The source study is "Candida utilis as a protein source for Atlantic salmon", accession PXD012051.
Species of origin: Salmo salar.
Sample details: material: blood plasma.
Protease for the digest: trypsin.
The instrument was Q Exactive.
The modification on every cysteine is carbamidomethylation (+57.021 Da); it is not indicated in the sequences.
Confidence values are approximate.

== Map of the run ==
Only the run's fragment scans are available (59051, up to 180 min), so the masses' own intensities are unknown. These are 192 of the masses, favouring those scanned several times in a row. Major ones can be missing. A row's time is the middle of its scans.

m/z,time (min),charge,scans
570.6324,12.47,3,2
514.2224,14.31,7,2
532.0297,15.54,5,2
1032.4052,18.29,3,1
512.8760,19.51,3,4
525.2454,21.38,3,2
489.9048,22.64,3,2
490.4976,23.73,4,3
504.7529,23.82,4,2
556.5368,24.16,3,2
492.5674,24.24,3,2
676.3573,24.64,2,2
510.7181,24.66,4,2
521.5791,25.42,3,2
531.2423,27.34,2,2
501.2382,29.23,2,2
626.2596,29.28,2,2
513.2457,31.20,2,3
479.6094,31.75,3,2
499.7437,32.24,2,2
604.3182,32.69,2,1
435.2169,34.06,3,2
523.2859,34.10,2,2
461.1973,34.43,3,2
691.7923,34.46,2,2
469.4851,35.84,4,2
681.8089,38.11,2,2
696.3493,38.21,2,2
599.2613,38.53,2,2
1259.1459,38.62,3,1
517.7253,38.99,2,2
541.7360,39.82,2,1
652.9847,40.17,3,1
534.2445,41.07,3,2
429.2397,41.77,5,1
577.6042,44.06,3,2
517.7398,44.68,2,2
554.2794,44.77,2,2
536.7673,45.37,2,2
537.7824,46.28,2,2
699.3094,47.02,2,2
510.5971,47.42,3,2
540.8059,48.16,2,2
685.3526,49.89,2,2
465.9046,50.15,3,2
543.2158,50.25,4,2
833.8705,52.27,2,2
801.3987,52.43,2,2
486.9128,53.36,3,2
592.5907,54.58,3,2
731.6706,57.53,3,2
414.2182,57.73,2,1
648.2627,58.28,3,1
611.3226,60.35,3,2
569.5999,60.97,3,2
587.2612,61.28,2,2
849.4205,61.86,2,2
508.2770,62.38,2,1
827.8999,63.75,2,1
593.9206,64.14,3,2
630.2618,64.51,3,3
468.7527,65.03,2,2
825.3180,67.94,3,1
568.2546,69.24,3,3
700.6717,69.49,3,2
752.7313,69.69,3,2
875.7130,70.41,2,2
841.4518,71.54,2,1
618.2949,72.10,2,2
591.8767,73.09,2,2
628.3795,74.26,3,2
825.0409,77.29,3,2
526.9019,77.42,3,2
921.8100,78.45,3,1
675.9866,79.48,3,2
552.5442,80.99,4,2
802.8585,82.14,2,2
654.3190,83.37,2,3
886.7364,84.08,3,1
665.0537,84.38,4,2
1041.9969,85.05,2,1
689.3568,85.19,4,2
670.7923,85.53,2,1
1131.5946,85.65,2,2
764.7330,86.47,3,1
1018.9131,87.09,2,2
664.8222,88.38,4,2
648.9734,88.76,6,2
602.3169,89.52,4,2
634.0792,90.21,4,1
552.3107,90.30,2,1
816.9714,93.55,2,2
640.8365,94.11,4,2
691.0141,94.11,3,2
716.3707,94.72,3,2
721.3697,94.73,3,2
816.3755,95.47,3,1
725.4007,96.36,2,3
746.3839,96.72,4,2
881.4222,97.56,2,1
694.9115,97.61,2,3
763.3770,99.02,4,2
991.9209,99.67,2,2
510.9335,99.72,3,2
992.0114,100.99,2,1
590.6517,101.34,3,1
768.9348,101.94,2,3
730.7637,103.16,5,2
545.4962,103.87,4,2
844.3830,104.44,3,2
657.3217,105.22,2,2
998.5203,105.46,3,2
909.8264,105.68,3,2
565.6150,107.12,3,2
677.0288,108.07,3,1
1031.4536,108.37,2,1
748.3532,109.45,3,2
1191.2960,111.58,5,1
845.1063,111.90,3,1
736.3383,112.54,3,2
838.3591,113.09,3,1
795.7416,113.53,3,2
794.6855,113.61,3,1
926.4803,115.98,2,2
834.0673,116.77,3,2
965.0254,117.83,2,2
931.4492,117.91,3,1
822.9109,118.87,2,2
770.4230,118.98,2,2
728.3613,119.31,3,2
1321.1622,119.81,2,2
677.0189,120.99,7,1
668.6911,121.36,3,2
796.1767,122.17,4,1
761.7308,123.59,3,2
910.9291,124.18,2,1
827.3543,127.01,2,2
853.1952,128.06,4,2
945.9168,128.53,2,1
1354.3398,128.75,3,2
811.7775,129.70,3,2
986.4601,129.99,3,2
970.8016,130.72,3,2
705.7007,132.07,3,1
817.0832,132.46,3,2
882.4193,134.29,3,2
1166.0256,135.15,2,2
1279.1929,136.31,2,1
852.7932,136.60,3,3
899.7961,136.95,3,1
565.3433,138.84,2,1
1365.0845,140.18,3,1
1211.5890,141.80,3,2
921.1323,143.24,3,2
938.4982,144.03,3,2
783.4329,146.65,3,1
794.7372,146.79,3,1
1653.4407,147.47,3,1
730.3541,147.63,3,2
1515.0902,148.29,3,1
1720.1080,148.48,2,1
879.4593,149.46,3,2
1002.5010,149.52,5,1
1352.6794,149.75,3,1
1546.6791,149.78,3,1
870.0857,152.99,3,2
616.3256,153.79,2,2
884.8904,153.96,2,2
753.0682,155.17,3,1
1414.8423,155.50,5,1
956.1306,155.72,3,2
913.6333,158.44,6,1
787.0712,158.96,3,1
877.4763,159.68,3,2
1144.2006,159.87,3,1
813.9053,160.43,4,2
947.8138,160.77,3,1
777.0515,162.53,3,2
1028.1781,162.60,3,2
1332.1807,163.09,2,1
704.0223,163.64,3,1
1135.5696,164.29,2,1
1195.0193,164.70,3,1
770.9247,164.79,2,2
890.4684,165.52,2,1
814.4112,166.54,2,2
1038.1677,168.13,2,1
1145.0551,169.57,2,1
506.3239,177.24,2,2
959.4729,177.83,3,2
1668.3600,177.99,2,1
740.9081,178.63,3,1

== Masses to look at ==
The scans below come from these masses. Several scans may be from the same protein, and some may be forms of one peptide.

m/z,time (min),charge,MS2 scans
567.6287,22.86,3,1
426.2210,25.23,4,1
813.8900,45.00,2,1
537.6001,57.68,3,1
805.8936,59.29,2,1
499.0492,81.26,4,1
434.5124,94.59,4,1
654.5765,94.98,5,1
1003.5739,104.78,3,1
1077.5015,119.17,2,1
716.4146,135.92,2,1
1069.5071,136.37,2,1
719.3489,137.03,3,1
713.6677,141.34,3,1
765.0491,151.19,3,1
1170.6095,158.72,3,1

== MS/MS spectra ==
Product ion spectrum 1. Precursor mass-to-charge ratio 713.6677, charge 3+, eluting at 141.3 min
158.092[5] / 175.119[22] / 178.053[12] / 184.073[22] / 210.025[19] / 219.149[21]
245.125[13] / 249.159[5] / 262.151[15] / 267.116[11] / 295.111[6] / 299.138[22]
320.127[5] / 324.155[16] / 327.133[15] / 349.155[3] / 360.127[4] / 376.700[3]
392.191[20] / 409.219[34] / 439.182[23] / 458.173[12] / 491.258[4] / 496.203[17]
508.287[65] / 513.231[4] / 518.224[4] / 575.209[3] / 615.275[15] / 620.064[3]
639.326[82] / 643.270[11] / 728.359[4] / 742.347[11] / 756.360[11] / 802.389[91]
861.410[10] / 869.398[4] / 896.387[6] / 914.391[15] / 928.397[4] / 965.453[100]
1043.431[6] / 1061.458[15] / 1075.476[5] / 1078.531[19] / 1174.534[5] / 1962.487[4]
Proposed sequence: VFN(+0.98)GPPEDGFIYYMVFSR (confidence 0.80) or something unlisted (confidence 0.20)
Protein: Complement C4 (LOC106573398, A0ABM3EVL7), if the peptide is right
Marked peaks:
158.092: y1-NH3
175.119: y1
219.149: a2
245.125: y2-NH3
262.151: y2
267.116: internal-YM-CO
295.111: internal-YM
299.138: internal-YY-CO
320.127: internal-FN(+0.98)G
324.155: internal-PPE
327.133: internal-YY
392.191: y3-NH3
409.219: y3
439.182: internal-PPED
458.173: internal-YYM
491.258: y4-NH3
496.203: internal-PPEDG
508.287: y4
639.326: y5
643.270: internal-PPEDGF
742.347: b7
802.389: y6
896.387: b9-H2O
914.391: b9
965.453: y7
1061.458: b10
1078.531: y8
1174.534: b11

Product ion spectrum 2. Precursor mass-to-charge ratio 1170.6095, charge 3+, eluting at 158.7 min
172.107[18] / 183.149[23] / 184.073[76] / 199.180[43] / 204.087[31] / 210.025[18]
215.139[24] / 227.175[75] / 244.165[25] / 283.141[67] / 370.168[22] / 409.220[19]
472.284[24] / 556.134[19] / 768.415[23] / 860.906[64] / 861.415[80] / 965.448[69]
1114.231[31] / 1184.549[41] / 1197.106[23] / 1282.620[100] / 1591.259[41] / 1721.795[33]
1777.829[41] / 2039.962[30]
Proposed sequence: ILTPGQSLSVVFKVFNGPPEDGFIYYMVFSR with an M+2 precursor (confidence 0.45) or ILTPGQSLSVVFKVFN(+0.98)GPPEDGFIYYMVFSR with an M+1 precursor (confidence 0.10) or something unlisted (confidence 0.45)
Protein: Complement C4 (LOC106573398, A0ABM3EVL7), if the peptide is right
Marked peaks (best match):
199.180: a2
227.175: b2
283.141: internal-PGQ
409.220: y3
860.906: y14²⁺
861.415: y14²⁺ M+1
965.448: y7
1282.620: y10
1777.829: y15

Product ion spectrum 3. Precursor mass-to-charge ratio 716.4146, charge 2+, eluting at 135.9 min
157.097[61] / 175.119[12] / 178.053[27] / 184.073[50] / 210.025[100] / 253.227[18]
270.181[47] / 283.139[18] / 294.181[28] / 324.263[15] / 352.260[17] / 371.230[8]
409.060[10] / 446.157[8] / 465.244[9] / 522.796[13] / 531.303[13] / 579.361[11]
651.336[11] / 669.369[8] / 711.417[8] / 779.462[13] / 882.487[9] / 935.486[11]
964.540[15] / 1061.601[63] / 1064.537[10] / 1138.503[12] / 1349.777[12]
Proposed sequence: (+43.01)-ILTPGQSLSVVFK (confidence 0.90)
Protein: Complement C4 (LOC106573398, A0ABM3EVL7)
Marked peaks:
157.097: b1
270.181: b2
283.139: internal-PGQ
294.181: y2
371.230: b3
522.796: y10-NH3²⁺
531.303: y10²⁺
779.462: y7
964.540: y9
1061.601: y10

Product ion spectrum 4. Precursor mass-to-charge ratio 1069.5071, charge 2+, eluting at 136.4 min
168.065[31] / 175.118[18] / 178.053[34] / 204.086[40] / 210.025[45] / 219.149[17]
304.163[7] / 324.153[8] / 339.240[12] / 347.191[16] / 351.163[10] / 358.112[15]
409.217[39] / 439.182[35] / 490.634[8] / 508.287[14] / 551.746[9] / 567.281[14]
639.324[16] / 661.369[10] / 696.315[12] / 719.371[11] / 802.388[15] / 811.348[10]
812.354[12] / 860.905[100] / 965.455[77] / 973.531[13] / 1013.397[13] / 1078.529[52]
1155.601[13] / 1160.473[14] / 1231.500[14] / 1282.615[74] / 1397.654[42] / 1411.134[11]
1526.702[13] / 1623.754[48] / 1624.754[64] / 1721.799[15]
Proposed sequence: VFNGPPEDGFIYYMVFSR (confidence 0.99)
Protein: Complement C4 (LOC106573398, A0ABM3EVL7)
Marked peaks:
175.118: y1
219.149: a2
324.153: internal-PPE
409.217: y3
439.182: internal-PPED
508.287: y4
639.324: y5
802.388: y6
860.905: y14²⁺
965.455: y7
1078.529: y8
1282.615: y10
1397.654: y11
1526.702: y12
1623.754: y13
1624.754: y13 M+1

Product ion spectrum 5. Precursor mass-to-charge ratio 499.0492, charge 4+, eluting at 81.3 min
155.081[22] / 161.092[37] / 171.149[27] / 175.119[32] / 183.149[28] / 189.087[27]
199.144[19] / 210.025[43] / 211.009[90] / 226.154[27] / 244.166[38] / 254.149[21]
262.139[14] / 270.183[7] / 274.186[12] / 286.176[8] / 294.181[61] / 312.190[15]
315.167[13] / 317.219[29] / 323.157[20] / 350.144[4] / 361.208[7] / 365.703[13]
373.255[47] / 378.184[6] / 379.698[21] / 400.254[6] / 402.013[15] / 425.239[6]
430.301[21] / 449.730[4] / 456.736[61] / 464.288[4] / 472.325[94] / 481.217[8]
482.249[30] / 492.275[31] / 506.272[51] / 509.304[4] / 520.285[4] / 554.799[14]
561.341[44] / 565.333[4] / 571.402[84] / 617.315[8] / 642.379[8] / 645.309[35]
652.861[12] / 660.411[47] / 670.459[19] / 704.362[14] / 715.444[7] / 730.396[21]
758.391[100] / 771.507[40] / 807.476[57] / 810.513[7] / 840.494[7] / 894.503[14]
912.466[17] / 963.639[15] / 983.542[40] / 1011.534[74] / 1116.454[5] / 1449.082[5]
Proposed sequence: TRSHYIPGVPLTVVVVVR with an M+1 precursor (confidence 0.99)
Protein: Complement C4 (LOC106573398, A0ABM3EVL7)
Marked peaks:
155.081: internal-PG
171.149: internal-VV-CO
175.119: y1
199.144: internal-VV
254.149: internal-PGV
274.186: y2
294.181: internal-PLT-H2O
312.190: internal-PLT
323.157: b5²⁺
373.255: y3
379.698: b6²⁺
456.736: b8²⁺
464.288: internal-PGVPL
472.325: y4
482.249: b4
506.272: b9²⁺
554.799: b10²⁺
565.333: internal-PGVPLT
617.315: a5
645.309: b5
652.861: b12-H2O²⁺
670.459: y6
730.396: a6
758.391: b6
771.507: y7
912.466: b8
963.639: y9-H2O
983.542: a9
1011.534: b9

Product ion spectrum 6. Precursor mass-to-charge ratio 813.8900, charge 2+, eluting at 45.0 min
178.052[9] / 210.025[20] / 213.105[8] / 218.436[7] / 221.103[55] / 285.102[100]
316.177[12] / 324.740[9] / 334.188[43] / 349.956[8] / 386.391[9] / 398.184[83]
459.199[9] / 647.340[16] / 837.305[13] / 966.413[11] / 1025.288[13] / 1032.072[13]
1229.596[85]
Proposed sequence: M(+15.99)HLPELQDGDQTVK (confidence 0.55) or something unlisted (confidence 0.45)
Protein: Complement C4 (LOC106573398, A0ABM3EVL7), if the peptide is right
Marked peaks:
221.103: b2-CH4SO
285.102: b2
334.188: b3-CH4SO
398.184: b3
647.340: y6
1229.596: y11

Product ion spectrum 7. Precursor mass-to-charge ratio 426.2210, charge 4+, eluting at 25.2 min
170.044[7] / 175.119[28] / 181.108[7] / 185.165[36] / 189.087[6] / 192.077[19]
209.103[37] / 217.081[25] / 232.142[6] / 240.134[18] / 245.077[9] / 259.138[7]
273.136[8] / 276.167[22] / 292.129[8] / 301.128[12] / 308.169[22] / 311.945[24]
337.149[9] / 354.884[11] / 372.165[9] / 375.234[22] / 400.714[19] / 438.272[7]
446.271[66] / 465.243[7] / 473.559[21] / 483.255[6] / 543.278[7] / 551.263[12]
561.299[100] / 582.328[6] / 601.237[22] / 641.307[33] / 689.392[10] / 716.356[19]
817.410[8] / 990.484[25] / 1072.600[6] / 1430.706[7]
Proposed sequence: IVAHYQGDEKN(+0.98)AVTR (confidence 0.99)
Protein: Complement C4 (LOC106573398, A0ABM3EVL7)
Marked peaks:
175.119: y1
181.108: internal-AH-CO
185.165: a2
209.103: internal-AH
217.081: internal-DE-CO
245.077: internal-DE
259.138: y2-NH3
273.136: internal-HY-CO
276.167: y2
292.129: internal-YQ
301.128: internal-HY
308.169: internal-VAH
372.165: internal-AHY
375.234: y3
400.714: y7-H2O²⁺
446.271: y4
473.559: y12³⁺
551.263: y10-NH3²⁺
561.299: y5
641.307: y11²⁺
689.392: y6
990.484: y9

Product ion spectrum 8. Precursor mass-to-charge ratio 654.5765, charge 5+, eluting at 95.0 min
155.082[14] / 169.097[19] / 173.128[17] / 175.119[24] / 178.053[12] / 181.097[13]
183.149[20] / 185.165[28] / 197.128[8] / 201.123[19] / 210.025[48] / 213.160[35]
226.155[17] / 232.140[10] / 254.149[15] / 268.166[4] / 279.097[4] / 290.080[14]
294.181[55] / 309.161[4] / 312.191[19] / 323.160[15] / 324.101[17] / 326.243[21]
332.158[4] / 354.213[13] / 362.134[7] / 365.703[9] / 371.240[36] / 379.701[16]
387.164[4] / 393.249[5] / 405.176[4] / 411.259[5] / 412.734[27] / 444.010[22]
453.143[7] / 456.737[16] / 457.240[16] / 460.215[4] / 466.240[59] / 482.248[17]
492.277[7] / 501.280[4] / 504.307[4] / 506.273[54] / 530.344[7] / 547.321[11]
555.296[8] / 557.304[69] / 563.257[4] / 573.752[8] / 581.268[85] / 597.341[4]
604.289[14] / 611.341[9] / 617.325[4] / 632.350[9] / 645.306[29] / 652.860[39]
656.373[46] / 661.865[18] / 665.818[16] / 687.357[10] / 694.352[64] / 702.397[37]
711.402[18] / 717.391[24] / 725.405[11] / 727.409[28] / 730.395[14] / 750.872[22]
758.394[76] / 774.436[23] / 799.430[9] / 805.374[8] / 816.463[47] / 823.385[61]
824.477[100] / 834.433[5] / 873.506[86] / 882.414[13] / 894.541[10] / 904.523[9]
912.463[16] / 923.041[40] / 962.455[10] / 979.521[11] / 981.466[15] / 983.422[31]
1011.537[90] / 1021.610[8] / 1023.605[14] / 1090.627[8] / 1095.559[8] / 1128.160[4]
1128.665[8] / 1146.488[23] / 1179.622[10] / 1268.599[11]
Proposed sequence: TRSHYIPGVPLTVVVVVRLPNGSPAVGEPVR with an M+3 precursor (confidence 0.99)
Protein: Complement C4 (LOC106573398, A0ABM3EVL7)
Marked peaks:
155.082: internal-PG
169.097: internal-PA
173.128: internal-TV-CO
175.119: y1
197.128: internal-VP
201.123: internal-TV
254.149: internal-PGV
268.166: internal-IPG
294.181: internal-PLT-H2O
312.191: internal-PLT
323.160: b5²⁺
354.213: y3-NH3
371.240: y3
379.701: b6²⁺
411.259: internal-VPLT
412.734: y8²⁺
456.737: b8²⁺
457.240: b8²⁺ M+1
482.248: b4
506.273: b9²⁺
557.304: y5
611.341: b11²⁺
645.306: b5
652.860: b12-H2O²⁺
656.373: y6
661.865: b12²⁺
702.397: b13-H2O²⁺
711.402: b13²⁺
727.409: y7
730.395: a6
758.394: b6
774.436: y15²⁺
873.506: y17²⁺
912.463: b8
923.041: y18²⁺
1011.537: b9
1128.160: y22²⁺
1128.665: y22²⁺ M+1
1179.622: y12

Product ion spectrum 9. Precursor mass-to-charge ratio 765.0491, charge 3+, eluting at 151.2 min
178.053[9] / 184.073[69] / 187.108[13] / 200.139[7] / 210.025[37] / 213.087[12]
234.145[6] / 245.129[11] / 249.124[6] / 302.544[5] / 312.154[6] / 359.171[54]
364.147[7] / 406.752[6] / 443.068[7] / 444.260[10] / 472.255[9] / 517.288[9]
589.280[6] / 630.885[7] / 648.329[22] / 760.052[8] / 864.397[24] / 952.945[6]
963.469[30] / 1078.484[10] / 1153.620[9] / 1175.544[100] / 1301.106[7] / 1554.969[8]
Proposed sequence: GIFTDIPFNIPDVSEMGVWR (confidence 0.90)
Protein: Complement C4 (LOC106573398, A0ABM3EVL7)
Marked peaks:
312.154: internal-PDV
359.171: internal-PFN
364.147: internal-FTD
472.255: internal-IPFN
517.288: y4
648.329: y5
864.397: y7
963.469: y8
1078.484: y9
1175.544: y10

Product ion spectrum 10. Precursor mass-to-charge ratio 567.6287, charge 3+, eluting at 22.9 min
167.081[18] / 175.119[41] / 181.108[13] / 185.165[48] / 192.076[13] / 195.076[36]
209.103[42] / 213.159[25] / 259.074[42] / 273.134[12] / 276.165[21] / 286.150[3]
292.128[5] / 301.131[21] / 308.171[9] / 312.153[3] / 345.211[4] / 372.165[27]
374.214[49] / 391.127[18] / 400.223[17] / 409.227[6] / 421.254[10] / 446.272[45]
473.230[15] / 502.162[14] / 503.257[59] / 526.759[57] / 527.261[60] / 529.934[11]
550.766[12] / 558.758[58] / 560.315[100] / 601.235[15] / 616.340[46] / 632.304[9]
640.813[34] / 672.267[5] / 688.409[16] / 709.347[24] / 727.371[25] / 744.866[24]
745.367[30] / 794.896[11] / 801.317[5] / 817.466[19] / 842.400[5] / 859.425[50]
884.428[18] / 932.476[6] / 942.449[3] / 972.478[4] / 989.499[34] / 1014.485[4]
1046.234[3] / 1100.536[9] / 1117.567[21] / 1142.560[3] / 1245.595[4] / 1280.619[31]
Against scan 7, the neutral mass is about 0.99 Da lighter. Shared peaks include that scan's y1, y2 and y4. Shifted by that mass, divided by the ion's charge: scan 7's y5 to 560.315, y6 to 688.409, y9 to 989.499, y11²⁺ to 640.813, y12³⁺ to 473.230.
Proposed sequence: IVAHYQGDEKNAVTR (confidence 0.99)
Protein: Complement C4 (LOC106573398, A0ABM3EVL7)
Marked peaks:
175.119: y1
181.108: internal-AH-CO
185.165: a2
209.103: internal-AH
213.159: b2
273.134: internal-HY-CO
276.165: y2
292.128: internal-YQ
301.131: internal-HY
308.171: internal-VAH
372.165: internal-AHY
400.223: y7-H2O²⁺
409.227: y7²⁺
421.254: b4
446.272: y4
473.230: y12³⁺
529.934: y14³⁺
550.766: y10-NH3²⁺
560.315: y5
632.304: y11-NH3²⁺
640.813: y11²⁺
688.409: y6
709.347: y12²⁺
744.866: y13²⁺
745.367: y13²⁺ M+1
817.466: y7
884.428: b8
932.476: y8
972.478: y9-NH3
989.499: y9
1100.536: y10-NH3
1117.567: y10
1280.619: y11
Probably mixed in: QM(+15.99)DQLEAQR, 2+, precursor 567.76. Ions: y3 374.214, b3 391.127, y4 503.257, y5 616.340, y7 859.425

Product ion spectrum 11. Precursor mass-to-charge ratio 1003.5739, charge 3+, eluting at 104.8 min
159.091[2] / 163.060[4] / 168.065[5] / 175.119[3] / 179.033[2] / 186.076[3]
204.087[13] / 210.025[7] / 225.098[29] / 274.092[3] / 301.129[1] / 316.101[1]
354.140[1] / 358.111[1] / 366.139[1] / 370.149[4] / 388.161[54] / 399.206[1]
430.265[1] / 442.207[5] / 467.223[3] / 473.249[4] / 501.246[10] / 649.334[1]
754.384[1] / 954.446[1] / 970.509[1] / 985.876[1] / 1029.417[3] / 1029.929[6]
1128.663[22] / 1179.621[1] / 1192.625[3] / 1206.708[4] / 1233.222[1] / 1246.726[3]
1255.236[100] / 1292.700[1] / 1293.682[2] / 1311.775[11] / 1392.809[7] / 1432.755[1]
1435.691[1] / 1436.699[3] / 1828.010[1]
Proposed sequence: SHYIPGVPLTVVVVVRLPNGSPAVGEPVR (confidence 0.90)
Protein: Complement C4 (LOC106573398, A0ABM3EVL7)
Marked peaks:
175.119: y1
225.098: b2
301.129: internal-HY
370.149: b3-H2O
388.161: b3
473.249: a4
501.246: b4
754.384: b7
1179.621: y12
1292.700: y13
1392.809: y27²⁺

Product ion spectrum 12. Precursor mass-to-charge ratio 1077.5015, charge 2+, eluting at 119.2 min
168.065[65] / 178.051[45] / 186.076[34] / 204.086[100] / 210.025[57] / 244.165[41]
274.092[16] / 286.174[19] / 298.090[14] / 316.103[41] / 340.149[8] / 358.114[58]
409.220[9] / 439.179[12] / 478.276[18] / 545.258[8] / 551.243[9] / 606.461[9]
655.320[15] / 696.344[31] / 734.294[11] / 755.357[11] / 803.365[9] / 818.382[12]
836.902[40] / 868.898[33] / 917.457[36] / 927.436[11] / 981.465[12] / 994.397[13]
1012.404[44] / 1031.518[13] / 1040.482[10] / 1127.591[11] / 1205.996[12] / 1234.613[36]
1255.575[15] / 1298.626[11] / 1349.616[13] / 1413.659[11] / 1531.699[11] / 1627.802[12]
Relative to scan 4, this peptide measures about 15.99 Da heavier. Shared peaks include scan 4's y3. Shifted by that mass: scan 4's y5 to 655.320, y6 to 818.382, y7 to 981.465, y10 to 1298.626, y11 to 1413.659.
Proposed sequence: VFNGPPEDGFIYYM(+15.99)VFSR (confidence 0.90)
Protein: Complement C4 (LOC106573398, A0ABM3EVL7)
Marked peaks:
409.220: y3
655.320: y5
818.382: y6
836.902: y14-CH4SO²⁺
868.898: y14²⁺
917.457: y7-CH4SO
981.465: y7
1298.626: y10
1413.659: y11

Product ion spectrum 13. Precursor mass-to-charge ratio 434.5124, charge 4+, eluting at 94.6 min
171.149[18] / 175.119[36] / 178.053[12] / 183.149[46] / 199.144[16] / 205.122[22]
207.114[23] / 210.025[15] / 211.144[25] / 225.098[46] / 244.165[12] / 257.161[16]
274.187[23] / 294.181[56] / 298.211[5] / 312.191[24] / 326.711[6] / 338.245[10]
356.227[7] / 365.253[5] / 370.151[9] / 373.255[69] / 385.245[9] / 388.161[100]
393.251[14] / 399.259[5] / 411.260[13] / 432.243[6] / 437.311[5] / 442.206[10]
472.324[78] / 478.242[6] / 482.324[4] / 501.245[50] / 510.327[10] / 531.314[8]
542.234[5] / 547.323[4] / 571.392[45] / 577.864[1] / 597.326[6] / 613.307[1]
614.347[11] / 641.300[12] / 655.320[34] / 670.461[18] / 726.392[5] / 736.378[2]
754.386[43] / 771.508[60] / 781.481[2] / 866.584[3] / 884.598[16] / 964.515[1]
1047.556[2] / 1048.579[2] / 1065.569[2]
Against scan 11, this peptide measures about 1273.68 Da lighter. Recurring here: scan 11's b2, b3, b4, b7 and y1.
Proposed sequence: SHYIPGVPLTVVVVVR (confidence 0.99)
Protein: Complement C4 (LOC106573398, A0ABM3EVL7)
Marked peaks:
171.149: internal-VV-CO
175.119: y1
183.149: internal-IP-CO
199.144: internal-VV
211.144: internal-IP
225.098: b2
257.161: y2-NH3
274.187: y2
294.181: internal-PLT-H2O
298.211: internal-VVV
312.191: internal-PLT
356.227: y3-NH3
370.151: b3-H2O
373.255: y3
388.161: b3
399.259: internal-TVVV
411.260: internal-VPLT
472.324: y4
482.324: y9-H2O²⁺
501.245: b4
510.327: internal-PLTVV
571.392: y5
655.320: b6
670.461: y6
726.392: a7
736.378: b7-H2O
754.386: b7
771.508: y7
866.584: y8-H2O
884.598: y8
1047.556: b10-H2O
1065.569: b10

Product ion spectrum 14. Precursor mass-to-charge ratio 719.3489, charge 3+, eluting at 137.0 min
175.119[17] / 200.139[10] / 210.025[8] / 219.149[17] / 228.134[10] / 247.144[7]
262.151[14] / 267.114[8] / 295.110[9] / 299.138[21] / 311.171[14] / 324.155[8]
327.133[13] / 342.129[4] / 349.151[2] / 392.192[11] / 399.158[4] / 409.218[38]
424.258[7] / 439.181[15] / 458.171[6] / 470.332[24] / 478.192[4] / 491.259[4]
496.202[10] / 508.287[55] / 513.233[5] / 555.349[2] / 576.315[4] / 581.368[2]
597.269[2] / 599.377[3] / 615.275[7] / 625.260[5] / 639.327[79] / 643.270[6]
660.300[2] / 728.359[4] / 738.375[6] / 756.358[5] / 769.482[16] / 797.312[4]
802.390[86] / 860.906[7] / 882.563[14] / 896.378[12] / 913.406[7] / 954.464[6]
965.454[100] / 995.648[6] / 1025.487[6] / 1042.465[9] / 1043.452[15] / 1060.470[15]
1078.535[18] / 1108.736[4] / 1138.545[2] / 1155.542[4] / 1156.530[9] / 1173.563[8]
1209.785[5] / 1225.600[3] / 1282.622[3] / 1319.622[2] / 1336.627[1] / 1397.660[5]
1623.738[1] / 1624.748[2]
Proposed sequence: VFNGP(+15.99)PEDGFIYYMVFSR with an M+2 precursor (confidence 0.60) or VFNGPP(+15.99)EDGFIYYMVFSR with an M+2 precursor (confidence 0.30)
Protein: Complement C4 (LOC106573398, A0ABM3EVL7)
Marked peaks (best match):
175.119: y1
219.149: a2
247.144: b2
262.151: y2
267.114: internal-YM-CO
295.110: internal-YM
299.138: internal-YY-CO
327.133: internal-YY
342.129: internal-PED
392.192: y3-NH3
409.218: y3
458.171: internal-YYM
491.259: y4-NH3
508.287: y4
639.327: y5
802.390: y6
965.454: y7
1078.535: y8
1225.600: y9
1282.622: y10
1397.660: y11
1623.738: y13
1624.748: y13 M+1

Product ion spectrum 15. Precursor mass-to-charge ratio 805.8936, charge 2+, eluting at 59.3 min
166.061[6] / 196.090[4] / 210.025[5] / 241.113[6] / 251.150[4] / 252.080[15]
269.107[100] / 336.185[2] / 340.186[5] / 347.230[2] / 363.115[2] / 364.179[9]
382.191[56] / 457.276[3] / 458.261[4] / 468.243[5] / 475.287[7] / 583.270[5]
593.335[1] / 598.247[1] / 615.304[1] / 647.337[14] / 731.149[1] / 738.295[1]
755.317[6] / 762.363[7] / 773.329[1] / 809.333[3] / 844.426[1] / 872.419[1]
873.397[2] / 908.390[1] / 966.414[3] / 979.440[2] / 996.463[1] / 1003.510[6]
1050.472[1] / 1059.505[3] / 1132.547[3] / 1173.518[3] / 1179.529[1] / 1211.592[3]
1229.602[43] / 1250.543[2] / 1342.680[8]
Proposed sequence: MHLPELQDGDQTVK (confidence 0.99)
Protein: Complement C4 (LOC106573398, A0ABM3EVL7)
Marked peaks:
241.113: a2
251.150: internal-HL
269.107: b2
340.186: internal-LPE
347.230: y3
364.179: b3-H2O
382.191: b3
457.276: y4-H2O
458.261: y4-NH3
468.243: internal-PELQ
475.287: y4
583.270: internal-PELQD
615.304: y11²⁺
647.337: y6
762.363: y7
873.397: y8-NH3
1003.510: y9
1132.547: y10
1211.592: y11-H2O
1229.602: y11
1342.680: y12

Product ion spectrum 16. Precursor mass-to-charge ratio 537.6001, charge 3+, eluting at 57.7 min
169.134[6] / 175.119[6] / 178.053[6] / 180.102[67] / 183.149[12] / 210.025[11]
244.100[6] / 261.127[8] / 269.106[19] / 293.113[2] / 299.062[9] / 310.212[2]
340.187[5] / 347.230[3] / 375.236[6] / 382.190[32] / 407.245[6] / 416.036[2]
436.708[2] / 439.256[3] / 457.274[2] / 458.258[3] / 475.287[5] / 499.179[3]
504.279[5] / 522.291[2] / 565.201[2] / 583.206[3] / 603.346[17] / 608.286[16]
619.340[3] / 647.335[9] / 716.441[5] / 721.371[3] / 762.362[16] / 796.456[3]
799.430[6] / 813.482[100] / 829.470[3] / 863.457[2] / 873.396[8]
Same neutral mass as scan 15, at another charge, but 2 min earlier. Recurring here: that scan's b2, b3, y3, y4, y6 and y7.
Proposed sequence: MHLPELQDGDQTVK (confidence 0.99)
Protein: Complement C4 (LOC106573398, A0ABM3EVL7)
Marked peaks:
269.106: b2
340.187: internal-LPE
347.230: y3
382.190: b3
436.708: y8-H2O²⁺
457.274: y4-H2O
458.258: y4-NH3
475.287: y4
608.286: b5
647.335: y6
721.371: b6
762.362: y7
873.396: y8-NH3

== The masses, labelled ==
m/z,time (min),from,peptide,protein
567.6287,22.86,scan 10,IVAHYQGDEKNAVTR,Complement C4 (A0ABM3EVL7)
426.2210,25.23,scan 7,IVAHYQGDEKN(+0.98)AVTR,Complement C4 (A0ABM3EVL7)
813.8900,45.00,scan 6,M(+15.99)HLPELQDGDQTVK (uncertain),"Complement C4 (A0ABM3EVL7), if the peptide is right"
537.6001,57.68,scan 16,MHLPELQDGDQTVK,Complement C4 (A0ABM3EVL7)
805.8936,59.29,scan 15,MHLPELQDGDQTVK,Complement C4 (A0ABM3EVL7)
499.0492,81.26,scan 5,TRSHYIPGVPLTVVVVVR with an M+1 precursor,Complement C4 (A0ABM3EVL7)
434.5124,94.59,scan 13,SHYIPGVPLTVVVVVR,Complement C4 (A0ABM3EVL7)
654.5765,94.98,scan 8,TRSHYIPGVPLTVVVVVRLPNGSPAVGEPVR with an M+3 precursor,Complement C4 (A0ABM3EVL7)
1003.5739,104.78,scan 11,SHYIPGVPLTVVVVVRLPNGSPAVGEPVR,Complement C4 (A0ABM3EVL7)
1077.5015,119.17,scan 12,VFNGPPEDGFIYYM(+15.99)VFSR,Complement C4 (A0ABM3EVL7)
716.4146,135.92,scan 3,(+43.01)-ILTPGQSLSVVFK,Complement C4 (A0ABM3EVL7)
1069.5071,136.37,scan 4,VFNGPPEDGFIYYMVFSR,Complement C4 (A0ABM3EVL7)
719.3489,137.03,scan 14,VFNGP(+15.99)PEDGFIYYMVFSR with an M+2 precursor (site uncertain),Complement C4 (A0ABM3EVL7)
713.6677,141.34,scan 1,VFN(+0.98)GPPEDGFIYYMVFSR (uncertain),"Complement C4 (A0ABM3EVL7), if the peptide is right"
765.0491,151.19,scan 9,GIFTDIPFNIPDVSEMGVWR,Complement C4 (A0ABM3EVL7)
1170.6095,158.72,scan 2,ILTPGQSLSVVFKVFNGPPEDGFIYYMVFSR with an M+2 precursor (only a guess),"Complement C4 (A0ABM3EVL7), if the peptide is right"

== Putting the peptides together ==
- Scans 3, 4, 5, 7, 8, 9, 10, 11, 12, 13, 14, 15 and 16: 9 peptides of Complement C4 (LOC106573398, A0ABM3EVL7). These scans cover residues 182-216, 367-411 and 465-495 of its 1724 residues. Scans 1, 2 and 6 may belong here too.